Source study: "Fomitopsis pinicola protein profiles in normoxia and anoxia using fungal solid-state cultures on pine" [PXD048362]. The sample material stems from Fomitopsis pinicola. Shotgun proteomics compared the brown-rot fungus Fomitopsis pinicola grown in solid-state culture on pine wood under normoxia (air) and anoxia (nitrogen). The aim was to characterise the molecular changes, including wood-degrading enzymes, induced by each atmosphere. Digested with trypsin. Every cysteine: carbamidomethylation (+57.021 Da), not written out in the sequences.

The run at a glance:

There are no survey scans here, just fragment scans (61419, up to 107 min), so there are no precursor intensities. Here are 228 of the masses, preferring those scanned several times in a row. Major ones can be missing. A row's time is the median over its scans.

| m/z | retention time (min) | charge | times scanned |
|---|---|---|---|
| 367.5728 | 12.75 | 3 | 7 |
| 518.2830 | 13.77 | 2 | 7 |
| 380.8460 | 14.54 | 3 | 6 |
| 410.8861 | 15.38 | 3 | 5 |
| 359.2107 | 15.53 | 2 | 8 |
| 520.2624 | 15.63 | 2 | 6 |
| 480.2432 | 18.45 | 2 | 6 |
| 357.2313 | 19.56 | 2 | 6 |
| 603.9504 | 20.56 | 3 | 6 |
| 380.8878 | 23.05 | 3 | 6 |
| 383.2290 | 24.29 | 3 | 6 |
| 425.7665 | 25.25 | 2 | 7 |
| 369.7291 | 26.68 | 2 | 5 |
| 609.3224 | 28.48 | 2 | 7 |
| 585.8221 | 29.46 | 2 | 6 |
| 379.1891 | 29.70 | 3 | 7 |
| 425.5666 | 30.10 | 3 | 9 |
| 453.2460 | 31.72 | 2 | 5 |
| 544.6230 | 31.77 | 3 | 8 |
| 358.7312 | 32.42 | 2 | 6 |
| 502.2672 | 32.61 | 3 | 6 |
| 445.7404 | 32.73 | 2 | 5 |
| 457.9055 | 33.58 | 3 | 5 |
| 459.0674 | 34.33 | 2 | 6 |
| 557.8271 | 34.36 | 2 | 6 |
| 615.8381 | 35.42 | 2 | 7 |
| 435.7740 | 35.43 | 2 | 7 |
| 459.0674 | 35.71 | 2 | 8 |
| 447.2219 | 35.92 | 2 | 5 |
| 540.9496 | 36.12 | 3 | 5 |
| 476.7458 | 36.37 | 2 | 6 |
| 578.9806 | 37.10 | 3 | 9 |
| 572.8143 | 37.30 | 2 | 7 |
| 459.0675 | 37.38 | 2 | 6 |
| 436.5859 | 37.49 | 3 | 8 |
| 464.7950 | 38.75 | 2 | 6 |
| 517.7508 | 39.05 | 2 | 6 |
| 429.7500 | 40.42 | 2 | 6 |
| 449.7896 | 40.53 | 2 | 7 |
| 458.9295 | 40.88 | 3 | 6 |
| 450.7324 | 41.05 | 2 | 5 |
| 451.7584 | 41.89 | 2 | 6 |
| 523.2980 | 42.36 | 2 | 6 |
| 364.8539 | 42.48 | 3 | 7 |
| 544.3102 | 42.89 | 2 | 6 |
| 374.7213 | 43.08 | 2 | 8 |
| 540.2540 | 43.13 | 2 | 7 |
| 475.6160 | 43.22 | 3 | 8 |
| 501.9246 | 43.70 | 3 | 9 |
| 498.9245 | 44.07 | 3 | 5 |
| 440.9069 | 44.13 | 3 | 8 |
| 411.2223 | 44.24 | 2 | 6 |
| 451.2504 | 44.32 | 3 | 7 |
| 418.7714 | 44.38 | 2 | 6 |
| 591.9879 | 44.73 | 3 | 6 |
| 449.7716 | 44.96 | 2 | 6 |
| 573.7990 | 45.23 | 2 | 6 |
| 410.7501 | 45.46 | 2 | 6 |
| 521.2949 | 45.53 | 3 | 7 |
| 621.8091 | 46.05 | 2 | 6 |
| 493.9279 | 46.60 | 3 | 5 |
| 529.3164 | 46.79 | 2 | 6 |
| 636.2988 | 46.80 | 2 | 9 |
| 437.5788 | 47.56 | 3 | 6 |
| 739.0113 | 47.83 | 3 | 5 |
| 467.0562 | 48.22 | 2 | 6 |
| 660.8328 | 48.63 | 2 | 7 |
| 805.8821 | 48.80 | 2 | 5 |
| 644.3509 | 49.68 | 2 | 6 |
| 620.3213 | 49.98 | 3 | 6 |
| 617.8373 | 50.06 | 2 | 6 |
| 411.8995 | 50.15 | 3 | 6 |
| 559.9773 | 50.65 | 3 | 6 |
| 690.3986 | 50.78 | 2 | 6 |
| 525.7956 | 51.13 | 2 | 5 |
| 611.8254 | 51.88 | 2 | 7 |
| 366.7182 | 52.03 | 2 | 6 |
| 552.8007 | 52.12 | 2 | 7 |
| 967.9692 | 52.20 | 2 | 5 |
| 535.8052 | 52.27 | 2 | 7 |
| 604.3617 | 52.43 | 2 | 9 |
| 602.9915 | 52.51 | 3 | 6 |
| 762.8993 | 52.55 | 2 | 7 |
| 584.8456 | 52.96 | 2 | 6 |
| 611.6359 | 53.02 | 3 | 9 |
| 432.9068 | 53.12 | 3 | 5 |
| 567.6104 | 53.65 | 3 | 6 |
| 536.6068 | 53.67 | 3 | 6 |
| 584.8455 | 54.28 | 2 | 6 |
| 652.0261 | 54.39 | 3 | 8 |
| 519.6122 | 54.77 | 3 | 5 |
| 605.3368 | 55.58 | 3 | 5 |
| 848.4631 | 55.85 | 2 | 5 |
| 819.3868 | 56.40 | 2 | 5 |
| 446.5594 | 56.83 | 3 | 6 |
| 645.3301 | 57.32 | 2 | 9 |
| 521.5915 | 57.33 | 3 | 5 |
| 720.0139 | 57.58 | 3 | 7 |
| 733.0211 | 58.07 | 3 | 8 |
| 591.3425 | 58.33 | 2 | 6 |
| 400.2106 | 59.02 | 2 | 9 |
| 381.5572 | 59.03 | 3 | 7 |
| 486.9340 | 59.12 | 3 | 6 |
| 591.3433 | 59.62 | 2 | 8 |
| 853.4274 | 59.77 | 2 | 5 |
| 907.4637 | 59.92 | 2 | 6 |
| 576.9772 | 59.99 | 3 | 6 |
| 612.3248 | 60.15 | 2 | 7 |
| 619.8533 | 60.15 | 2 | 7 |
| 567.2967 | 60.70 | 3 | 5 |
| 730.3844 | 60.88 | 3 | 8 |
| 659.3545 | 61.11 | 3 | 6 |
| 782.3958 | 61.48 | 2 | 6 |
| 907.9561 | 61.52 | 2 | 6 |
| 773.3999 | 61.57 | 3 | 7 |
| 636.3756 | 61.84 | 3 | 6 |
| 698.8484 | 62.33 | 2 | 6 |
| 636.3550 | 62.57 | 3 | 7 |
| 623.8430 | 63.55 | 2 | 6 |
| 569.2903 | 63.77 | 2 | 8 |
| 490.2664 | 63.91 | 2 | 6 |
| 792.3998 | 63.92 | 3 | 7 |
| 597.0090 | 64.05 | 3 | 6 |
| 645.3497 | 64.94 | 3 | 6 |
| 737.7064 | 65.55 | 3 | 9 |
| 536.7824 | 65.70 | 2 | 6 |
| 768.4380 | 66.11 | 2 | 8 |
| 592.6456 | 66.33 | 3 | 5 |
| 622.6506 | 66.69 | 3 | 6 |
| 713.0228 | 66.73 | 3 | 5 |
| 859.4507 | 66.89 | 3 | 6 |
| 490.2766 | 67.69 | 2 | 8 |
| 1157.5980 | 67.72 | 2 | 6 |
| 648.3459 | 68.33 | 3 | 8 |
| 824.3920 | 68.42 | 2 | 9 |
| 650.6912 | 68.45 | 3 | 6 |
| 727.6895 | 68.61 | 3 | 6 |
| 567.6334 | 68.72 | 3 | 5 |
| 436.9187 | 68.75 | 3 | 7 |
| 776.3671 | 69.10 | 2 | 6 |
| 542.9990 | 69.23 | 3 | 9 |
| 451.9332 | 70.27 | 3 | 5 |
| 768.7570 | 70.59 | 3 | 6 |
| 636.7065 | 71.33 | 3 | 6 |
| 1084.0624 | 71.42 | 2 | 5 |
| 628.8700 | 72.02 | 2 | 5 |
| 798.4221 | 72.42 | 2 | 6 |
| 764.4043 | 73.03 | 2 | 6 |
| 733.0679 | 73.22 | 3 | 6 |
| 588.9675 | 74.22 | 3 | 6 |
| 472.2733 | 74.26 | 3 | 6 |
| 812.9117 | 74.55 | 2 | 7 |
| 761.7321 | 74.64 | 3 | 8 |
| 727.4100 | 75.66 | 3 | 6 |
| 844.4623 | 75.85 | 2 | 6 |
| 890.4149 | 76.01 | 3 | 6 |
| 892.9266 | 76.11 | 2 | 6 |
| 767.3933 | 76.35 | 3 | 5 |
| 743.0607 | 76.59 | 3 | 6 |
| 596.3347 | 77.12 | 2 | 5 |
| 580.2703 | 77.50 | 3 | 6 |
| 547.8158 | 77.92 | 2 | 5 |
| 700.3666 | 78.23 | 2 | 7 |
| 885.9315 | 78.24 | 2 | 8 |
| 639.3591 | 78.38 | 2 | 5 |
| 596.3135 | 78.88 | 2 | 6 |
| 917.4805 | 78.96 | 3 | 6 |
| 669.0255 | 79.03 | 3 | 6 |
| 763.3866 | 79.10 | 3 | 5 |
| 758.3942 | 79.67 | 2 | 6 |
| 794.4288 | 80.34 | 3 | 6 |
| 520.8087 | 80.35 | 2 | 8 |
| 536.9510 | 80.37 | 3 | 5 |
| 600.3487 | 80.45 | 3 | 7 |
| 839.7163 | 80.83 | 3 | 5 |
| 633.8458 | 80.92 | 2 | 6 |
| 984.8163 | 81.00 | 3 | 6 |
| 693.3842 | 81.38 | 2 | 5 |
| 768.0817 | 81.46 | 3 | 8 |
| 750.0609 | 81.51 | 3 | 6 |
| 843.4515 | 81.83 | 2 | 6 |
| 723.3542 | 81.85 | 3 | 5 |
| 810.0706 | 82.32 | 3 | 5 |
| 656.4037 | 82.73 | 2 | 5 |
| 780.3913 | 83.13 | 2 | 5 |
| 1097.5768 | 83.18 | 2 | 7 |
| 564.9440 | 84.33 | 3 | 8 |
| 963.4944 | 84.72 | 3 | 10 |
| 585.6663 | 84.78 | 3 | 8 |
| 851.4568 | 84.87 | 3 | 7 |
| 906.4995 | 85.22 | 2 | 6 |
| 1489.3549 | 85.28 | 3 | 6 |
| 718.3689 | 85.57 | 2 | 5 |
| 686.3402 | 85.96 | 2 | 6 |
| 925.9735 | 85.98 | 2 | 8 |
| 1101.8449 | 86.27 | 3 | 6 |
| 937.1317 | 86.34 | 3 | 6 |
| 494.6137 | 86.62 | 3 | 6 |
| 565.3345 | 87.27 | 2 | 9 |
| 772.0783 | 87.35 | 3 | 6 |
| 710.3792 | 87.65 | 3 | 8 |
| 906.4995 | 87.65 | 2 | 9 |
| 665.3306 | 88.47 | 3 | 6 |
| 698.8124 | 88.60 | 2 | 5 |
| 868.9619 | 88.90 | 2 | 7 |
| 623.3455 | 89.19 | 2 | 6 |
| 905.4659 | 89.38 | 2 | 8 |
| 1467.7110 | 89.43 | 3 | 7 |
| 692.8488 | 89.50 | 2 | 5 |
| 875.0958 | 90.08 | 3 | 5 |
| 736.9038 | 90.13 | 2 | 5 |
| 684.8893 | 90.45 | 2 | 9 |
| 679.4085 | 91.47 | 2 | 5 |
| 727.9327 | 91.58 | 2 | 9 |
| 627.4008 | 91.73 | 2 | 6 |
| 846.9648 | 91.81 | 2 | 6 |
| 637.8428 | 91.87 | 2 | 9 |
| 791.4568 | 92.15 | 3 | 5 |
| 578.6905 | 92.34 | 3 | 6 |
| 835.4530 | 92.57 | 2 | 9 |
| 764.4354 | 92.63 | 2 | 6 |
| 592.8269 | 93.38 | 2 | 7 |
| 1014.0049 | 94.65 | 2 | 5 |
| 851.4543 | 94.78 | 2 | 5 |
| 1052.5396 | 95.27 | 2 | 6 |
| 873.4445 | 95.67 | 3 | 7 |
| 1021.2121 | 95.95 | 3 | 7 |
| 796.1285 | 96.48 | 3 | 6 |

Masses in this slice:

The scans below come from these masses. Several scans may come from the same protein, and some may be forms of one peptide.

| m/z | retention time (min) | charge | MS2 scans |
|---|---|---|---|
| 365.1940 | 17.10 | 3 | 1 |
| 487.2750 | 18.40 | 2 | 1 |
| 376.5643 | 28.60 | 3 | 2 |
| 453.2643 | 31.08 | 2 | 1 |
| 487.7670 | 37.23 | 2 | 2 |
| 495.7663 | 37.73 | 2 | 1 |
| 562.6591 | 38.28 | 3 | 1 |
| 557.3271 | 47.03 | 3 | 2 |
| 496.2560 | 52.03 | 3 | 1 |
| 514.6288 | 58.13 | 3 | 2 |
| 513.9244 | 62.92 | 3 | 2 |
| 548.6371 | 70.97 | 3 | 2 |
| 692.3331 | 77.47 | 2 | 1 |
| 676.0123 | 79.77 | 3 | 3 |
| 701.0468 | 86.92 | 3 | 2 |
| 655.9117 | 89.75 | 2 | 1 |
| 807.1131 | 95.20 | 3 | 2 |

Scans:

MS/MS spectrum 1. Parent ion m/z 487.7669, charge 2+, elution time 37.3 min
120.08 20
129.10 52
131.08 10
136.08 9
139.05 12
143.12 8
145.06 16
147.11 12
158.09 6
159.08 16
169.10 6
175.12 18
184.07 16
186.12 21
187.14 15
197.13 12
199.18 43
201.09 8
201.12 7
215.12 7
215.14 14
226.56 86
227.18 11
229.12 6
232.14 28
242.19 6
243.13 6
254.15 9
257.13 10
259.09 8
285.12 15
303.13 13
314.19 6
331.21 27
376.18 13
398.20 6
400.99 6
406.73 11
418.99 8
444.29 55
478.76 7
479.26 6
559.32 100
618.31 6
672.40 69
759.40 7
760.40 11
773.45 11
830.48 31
Sequence: GSGTLDIVGR [high, 99%]
Fragment annotation: int(GT-28) = 131.08, b2 = 145.06, y1-17 = 158.09, int(GT) = 159.08, y1 = 175.12, b3-18 = 184.07, int(TL-28) = 187.14, int(TL-18) = 197.13, int(LD-28) = 201.12, y2-17 = 215.12, int(TL) = 215.14, int(LD) = 229.12, y2 = 232.14, b4-18 = 285.12, b4 = 303.13, y3-17 = 314.19, y3 = 331.21, b5-18 = 398.20, y8-18^2 = 406.73, y4 = 444.29, prec-18^2 = 478.76, prec-17^2 = 479.26, y5 = 559.32, y6 = 672.40, y7 = 773.45, y8 = 830.48

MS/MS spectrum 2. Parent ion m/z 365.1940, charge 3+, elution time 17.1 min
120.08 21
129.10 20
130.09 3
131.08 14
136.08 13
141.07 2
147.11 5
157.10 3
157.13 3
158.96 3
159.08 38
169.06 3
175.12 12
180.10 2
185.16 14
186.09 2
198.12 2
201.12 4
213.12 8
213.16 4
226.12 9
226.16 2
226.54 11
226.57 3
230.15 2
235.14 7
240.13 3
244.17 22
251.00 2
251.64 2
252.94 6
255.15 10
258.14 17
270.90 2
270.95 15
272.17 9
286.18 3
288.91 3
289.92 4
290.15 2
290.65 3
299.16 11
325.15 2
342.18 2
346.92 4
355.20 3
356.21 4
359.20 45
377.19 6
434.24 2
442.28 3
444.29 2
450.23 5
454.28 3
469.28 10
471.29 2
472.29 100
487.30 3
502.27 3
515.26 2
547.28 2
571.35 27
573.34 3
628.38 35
Sequence: none found

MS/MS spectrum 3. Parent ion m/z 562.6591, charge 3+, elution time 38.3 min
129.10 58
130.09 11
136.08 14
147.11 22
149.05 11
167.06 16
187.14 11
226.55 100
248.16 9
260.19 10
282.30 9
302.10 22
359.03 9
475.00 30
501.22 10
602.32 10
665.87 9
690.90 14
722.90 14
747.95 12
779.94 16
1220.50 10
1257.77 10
Sequence: KLNLPREELVVM[+15.9949]TK [fairly high, 90%]
Fragment annotation: y1-18 = 129.10, y1-17 = 130.09, y1 = 147.11, y2 = 248.16, y11^2 = 665.87, y12-64^2 = 690.90, y12^2 = 722.90

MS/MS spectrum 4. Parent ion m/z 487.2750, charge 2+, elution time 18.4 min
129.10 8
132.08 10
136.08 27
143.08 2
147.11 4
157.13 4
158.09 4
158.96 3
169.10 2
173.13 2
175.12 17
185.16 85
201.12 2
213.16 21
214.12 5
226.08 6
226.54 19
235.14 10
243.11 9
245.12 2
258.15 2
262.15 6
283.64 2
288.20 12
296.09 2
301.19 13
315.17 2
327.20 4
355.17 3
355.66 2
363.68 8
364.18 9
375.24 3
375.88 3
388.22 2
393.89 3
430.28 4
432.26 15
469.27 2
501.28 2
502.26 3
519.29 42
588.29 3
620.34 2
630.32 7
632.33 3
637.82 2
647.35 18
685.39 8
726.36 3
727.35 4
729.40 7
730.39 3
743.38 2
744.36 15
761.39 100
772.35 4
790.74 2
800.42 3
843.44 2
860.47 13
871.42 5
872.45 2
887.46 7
Sequence: LVNQSGLSR [high, 99%]
Fragment annotation: y1-17 = 158.09, y1 = 175.12, a2 = 185.16, int(LS) = 201.12, b2 = 213.16, int(VN) = 214.12, int(NQ) = 243.11, y2-17 = 245.12, int(SGL) = 258.15, y2 = 262.15, y6-18^2 = 315.17, b3 = 327.20, y3 = 375.24, y4 = 432.26, y5-18 = 501.28, y5-17 = 502.26, y5 = 519.29, y6-17 = 630.32, y6 = 647.35, y7-18 = 743.38, y7-17 = 744.36, y7 = 761.39, y8-17 = 843.44, y8 = 860.47

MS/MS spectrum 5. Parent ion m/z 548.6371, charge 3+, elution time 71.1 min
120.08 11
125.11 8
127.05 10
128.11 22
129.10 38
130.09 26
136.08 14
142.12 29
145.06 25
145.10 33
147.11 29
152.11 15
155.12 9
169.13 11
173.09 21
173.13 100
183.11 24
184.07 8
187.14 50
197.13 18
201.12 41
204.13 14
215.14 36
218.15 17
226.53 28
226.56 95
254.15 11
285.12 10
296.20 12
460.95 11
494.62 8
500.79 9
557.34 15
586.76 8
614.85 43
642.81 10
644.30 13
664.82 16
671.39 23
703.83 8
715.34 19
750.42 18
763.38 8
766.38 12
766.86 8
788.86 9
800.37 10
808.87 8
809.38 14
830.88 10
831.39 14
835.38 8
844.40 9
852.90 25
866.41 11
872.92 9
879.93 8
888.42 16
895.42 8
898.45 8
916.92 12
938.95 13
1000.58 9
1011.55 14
Sequence: GSGTLDIVGRVEEIAK [fairly high, 90%]
Fragment annotation: b2-18 = 127.05, y1-18 = 129.10, y1-17 = 130.09, b2 = 145.06, y1 = 147.11, b3-18 = 184.07, y2-17 = 201.12, y2 = 218.15, b4-18 = 285.12, y9^2 = 500.79, y10^2 = 557.34, y11^2 = 614.85, y12^2 = 671.39, y14^2 = 750.42, y9 = 1000.58

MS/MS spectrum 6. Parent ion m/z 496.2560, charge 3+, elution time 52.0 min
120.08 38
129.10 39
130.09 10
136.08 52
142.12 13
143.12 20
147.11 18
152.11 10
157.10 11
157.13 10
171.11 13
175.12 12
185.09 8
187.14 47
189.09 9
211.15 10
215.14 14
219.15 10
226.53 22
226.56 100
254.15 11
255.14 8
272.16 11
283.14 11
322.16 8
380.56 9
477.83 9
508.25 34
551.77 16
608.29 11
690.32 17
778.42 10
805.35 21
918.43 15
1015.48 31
Sequence: LTGLSPLDGHDFSK [high, 99%]
Fragment annotation: imm(F) = 120.08, y1-18 = 129.10, y1-17 = 130.09, int(GL-28) = 143.12, y1 = 147.11, int(SP-28) = 157.10, int(GL) = 171.11, int(SP) = 185.09, a2 = 187.14, int(PL) = 211.15, b2 = 215.14, b3-18 = 254.15, b3 = 272.16, y9^2 = 508.25, y10^2 = 551.77, y6 = 690.32, y7 = 805.35, y8 = 918.43, y9 = 1015.48

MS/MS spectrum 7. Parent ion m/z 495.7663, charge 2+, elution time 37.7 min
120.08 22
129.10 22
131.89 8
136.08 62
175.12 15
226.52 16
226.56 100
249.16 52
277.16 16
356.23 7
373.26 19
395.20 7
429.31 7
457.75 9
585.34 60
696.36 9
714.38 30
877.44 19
Sequence: LYEPDVVR [high, 99%]
Fragment annotation: imm(Y) = 136.08, y1 = 175.12, a2 = 249.16, b2 = 277.16, y3-17 = 356.23, y3 = 373.26, y5 = 585.34, y6 = 714.38, y7 = 877.44

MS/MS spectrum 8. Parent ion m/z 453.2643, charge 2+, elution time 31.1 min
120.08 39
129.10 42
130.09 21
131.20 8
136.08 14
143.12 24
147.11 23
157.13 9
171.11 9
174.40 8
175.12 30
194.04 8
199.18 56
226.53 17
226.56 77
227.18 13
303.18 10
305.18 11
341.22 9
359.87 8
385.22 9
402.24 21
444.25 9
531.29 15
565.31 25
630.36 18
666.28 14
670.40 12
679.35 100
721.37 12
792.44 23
Sequence: LLNYVQR [fairly high, 95%]
Fragment annotation: imm(Y) = 136.08, y1 = 175.12, a2 = 199.18, b2 = 227.18, y2 = 303.18, b3 = 341.22, y3-17 = 385.22, y3 = 402.24, y4 = 565.31, y5 = 679.35, y6 = 792.44

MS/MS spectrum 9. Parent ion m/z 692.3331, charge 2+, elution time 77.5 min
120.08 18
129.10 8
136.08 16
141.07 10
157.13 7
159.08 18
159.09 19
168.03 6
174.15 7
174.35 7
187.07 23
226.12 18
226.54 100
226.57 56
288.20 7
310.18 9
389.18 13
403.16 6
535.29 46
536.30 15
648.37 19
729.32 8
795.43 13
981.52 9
Sequence: GETDWFLPQYK [high, 99%]
Fragment annotation: imm(F) = 120.08, y1-18 = 129.10, imm(Y) = 136.08, a2 = 159.08, imm(W) = 159.09, b2 = 187.07, int(PQ) = 226.12, y2 = 310.18, int(PQY) = 389.18, y4 = 535.29, y5 = 648.37, y6 = 795.43, y7 = 981.52

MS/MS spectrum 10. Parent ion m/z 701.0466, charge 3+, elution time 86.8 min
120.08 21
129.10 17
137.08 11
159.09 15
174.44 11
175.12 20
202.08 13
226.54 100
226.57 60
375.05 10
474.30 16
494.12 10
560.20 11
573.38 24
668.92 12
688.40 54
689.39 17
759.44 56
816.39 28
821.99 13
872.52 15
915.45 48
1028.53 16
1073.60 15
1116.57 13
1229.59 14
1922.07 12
Sequence: SSAVDRAEVLSNLADVLSVR [fairly high, 90%]
Fragment annotation: y1 = 175.12, int(SN) = 202.08, y4 = 474.30, y5 = 573.38, y6 = 688.40, y7 = 759.44, b8 = 816.39, y8 = 872.52, b9 = 915.45, b10 = 1028.53, y10 = 1073.60

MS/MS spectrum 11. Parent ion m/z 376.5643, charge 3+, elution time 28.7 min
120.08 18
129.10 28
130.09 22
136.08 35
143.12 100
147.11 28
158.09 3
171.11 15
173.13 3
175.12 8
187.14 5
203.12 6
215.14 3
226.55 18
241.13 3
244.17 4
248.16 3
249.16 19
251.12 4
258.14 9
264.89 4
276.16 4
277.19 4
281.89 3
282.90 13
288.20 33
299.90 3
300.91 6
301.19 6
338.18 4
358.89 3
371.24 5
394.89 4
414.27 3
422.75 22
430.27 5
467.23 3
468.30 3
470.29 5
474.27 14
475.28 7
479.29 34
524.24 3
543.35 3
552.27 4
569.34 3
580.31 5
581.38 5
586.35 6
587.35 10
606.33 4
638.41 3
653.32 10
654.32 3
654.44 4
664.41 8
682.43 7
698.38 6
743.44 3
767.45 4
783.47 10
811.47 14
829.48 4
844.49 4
Sequence: GLLTRPLTEK [high, 99%]
Fragment annotation: y1-18 = 129.10, y1-17 = 130.09, a2 = 143.12, y1 = 147.11, b2 = 171.11, y2-18 = 258.14, y2 = 276.16, y7^2 = 422.75, int(LTRP) = 468.30, y8-18^2 = 470.29, y8^2 = 479.29, y6 = 743.44, y7 = 844.49
Likely co-fragmented peptide: KTSIIATIGPK (3+), giving y2 = 244.17, y3 = 301.19, y4 = 414.27, b4 = 430.27, b5 = 543.35, y6 = 586.35

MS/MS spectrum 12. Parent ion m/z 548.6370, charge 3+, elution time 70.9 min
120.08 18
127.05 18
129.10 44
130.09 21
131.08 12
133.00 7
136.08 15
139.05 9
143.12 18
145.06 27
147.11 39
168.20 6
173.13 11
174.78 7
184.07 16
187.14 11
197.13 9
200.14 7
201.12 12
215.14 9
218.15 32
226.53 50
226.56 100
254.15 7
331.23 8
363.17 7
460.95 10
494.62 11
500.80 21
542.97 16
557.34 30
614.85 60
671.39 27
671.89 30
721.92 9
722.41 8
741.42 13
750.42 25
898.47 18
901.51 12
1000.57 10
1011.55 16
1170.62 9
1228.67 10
Same precursor as scan 5 and at about the same time. The peaks in common include that scan's y1, y2, y9, y9^2, y10^2, y11^2, y12^2 and y14^2.
Sequence: GSGTLDIVGRVEEIAK [high, 99%]
Fragment annotation: b2-18 = 127.05, y1-18 = 129.10, y1-17 = 130.09, b2 = 145.06, y1 = 147.11, b3-18 = 184.07, int(TL-28) = 187.14, int(TL-18) = 197.13, y2-18 = 200.14, y2-17 = 201.12, int(TL) = 215.14, y2 = 218.15, y3 = 331.23, y9^2 = 500.80, prec-17^3 = 542.97, y10^2 = 557.34, y11^2 = 614.85, y12^2 = 671.39, y12^2 isotope = 671.89, y13^2 = 721.92, y14-18^2 = 741.42, y14^2 = 750.42, y8 = 901.51, y9 = 1000.57, y11 = 1228.67

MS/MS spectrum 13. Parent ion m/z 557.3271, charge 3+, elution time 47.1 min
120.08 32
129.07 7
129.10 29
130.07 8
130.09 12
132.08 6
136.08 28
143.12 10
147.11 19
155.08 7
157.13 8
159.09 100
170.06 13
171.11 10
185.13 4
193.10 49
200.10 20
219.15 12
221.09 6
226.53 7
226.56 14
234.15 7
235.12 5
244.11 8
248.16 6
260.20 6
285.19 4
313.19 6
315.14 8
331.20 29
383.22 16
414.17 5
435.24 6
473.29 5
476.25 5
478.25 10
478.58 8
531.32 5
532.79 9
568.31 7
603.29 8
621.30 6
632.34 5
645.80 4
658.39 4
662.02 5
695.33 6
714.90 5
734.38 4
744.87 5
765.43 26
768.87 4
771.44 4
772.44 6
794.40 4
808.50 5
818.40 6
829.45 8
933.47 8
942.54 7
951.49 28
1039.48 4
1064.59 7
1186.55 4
Against scan 3, this peptide measures about 16.00 Da lighter. Shared peaks include scan 3's y1 and y2. Shifted by that mass, divided by the ion's charge: that scan's y12^2 to 714.90.
Sequence: KLNLPREELVVMTK [fairly high, 90%]
Fragment annotation: y1-18 = 129.10, y1-17 = 130.09, y1 = 147.11, y2 = 248.16, y12^2 = 714.90, y13^2 = 771.44
Likely co-fragmented peptide: GYWGAALGEPHTVPSK (3+), giving b2 = 221.09, y2 = 234.15, y3 = 331.20, y5 = 531.32, y7 = 765.43, y9 = 951.49

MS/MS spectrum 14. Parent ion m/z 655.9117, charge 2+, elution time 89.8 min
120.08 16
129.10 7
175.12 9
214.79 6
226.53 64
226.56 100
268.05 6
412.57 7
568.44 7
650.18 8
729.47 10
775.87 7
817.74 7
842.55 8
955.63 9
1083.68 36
Sequence: VQGALLLQSLLR [fairly high, 90%]
Fragment annotation: y1 = 175.12, y6 = 729.47, y7 = 842.55, y8 = 955.63, y10 = 1083.68

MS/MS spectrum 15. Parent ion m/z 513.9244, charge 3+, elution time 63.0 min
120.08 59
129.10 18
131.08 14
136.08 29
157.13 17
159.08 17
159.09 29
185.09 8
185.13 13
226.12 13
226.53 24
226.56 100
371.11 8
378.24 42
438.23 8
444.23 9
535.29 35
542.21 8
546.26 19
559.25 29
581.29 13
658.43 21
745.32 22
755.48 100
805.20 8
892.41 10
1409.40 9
Sequence: RGETDWFLPQYK [fairly high, 90%]
Fragment annotation: imm(F) = 120.08, y1-18 = 129.10, imm(Y) = 136.08, imm(W) = 159.09, y3 = 438.23, y4 = 535.29, b5 = 559.25, b6 = 745.32

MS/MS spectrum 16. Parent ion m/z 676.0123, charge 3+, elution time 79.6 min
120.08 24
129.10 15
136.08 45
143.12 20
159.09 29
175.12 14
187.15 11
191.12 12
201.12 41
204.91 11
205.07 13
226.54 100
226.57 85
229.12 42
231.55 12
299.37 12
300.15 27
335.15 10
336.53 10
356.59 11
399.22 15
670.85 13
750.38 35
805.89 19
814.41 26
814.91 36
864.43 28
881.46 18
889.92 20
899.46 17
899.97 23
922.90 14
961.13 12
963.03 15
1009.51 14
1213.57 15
Sequence: DIAVQCLEAVLPRPECR [fairly high, 90%]
Fragment annotation: y1 = 175.12, a2 = 201.12, b2 = 229.12, b3 = 300.15, y2 = 335.15, b4 = 399.22, y12^2 = 750.38, y13-17^2 = 805.89, y6 = 814.41, y15^2 = 899.46, y15^2 isotope = 899.97, y8-17 = 1009.51

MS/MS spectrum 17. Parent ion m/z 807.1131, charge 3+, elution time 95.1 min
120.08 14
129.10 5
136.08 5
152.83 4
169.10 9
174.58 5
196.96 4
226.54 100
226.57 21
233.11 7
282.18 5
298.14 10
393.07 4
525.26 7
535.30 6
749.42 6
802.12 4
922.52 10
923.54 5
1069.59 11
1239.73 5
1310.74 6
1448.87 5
Sequence: no peptide assigned

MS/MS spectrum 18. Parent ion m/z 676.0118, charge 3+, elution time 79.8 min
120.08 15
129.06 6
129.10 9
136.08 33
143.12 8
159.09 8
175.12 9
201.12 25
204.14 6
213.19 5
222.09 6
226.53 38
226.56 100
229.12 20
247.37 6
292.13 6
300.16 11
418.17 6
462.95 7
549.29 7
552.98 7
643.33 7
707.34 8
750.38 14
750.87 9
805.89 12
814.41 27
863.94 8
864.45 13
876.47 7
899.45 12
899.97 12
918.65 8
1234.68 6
The same precursor as scan 16 and at about the same time. The peaks in common include scan 16's b2, b3, y1, y6, y12^2 and y15^2.
Sequence: DIAVQCLEAVLPRPECR [fairly high, 90%]
Fragment annotation: y1 = 175.12, a2 = 201.12, b2 = 229.12, b3 = 300.16, y9^2 = 549.29, y12^2 = 750.38, y13-17^2 = 805.89, y6 = 814.41, y14^2 = 863.94, y14^2 isotope = 864.45, y15^2 = 899.45

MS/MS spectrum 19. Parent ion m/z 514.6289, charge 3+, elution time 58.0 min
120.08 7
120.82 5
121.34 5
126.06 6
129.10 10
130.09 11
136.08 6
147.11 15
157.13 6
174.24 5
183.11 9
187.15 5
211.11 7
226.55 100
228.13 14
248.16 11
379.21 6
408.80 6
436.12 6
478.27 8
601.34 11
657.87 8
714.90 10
Against scan 13, this peptide measures about 128.09 Da lighter. The peaks in common include that scan's y1, y2 and y12^2.
Sequence: LNLPREELVVMTK [high, 99%]
Fragment annotation: y1-18 = 129.10, y1-17 = 130.09, y1 = 147.11, b2-17 = 211.11, b2 = 228.13, y2 = 248.16, y3 = 379.21, y4 = 478.27, y10^2 = 601.34, y11^2 = 657.87, y12^2 = 714.90

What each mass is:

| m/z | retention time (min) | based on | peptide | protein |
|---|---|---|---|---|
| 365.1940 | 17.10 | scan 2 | unlabelled | - |
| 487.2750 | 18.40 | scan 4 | LVNQSGLSR | NADP-dependent oxidoreductase domain-containing protein (S8EYW1) |
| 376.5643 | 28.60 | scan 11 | GLLTRPLTEK | NADP-dependent oxidoreductase domain-containing protein (S8EYW1) |
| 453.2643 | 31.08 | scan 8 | LLNYVQR | Aldehyde dehydrogenase domain-containing protein (S8EEX1) |
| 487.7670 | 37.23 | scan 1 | GSGTLDIVGR | NADP-dependent oxidoreductase domain-containing protein (S8EYW1) |
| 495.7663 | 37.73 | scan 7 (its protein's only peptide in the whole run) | LYEPDVVR | Store-operated calcium entry-associated regulatory factor (S8F7T3) (rests on one peptide) |
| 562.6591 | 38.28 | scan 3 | KLNLPREELVVM[+15.9949]TK | NADP-dependent oxidoreductase domain-containing protein (S8EYW1) |
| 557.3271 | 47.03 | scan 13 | KLNLPREELVVMTK | NADP-dependent oxidoreductase domain-containing protein (S8EYW1) |
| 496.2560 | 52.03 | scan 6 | LTGLSPLDGHDFSK | Aldehyde dehydrogenase domain-containing protein (S8EEX1) |
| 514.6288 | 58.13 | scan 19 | LNLPREELVVMTK | NADP-dependent oxidoreductase domain-containing protein (S8EYW1) |
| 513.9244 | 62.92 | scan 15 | RGETDWFLPQYK | NADP-dependent oxidoreductase domain-containing protein (S8EYW1) |
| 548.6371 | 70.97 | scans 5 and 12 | GSGTLDIVGRVEEIAK | NADP-dependent oxidoreductase domain-containing protein (S8EYW1) |
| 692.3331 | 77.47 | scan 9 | GETDWFLPQYK | NADP-dependent oxidoreductase domain-containing protein (S8EYW1) |
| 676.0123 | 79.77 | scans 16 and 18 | DIAVQCLEAVLPRPECR | ATPase V1 complex subunit H (S8FWA8) |
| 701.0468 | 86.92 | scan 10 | SSAVDRAEVLSNLADVLSVR | Aldehyde dehydrogenase domain-containing protein (S8EEX1) |
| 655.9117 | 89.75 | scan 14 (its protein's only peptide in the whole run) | VQGALLLQSLLR | Nucleolar protein 9 (A0A165NCN9) (rests on one peptide) |
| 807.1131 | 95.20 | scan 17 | unlabelled | - |

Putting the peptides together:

- Scans 1, 3, 4, 5, 9, 11, 12, 13, 15 and 19: 8 peptides of NADP-dependent oxidoreductase domain-containing protein (FOMPIDRAFT_1054845, S8EYW1, Fomitopsis schrenkii). These scans cover residues 82-95, 120-128, 243-252 and 255-282 of its 347 residues.
- Scans 6, 8 and 10: 3 peptides of Aldehyde dehydrogenase domain-containing protein (FOMPIDRAFT_127176, S8EEX1, Fomitopsis schrenkii). These scans cover residues 26-45, 96-102 and 319-332 of its 474 residues.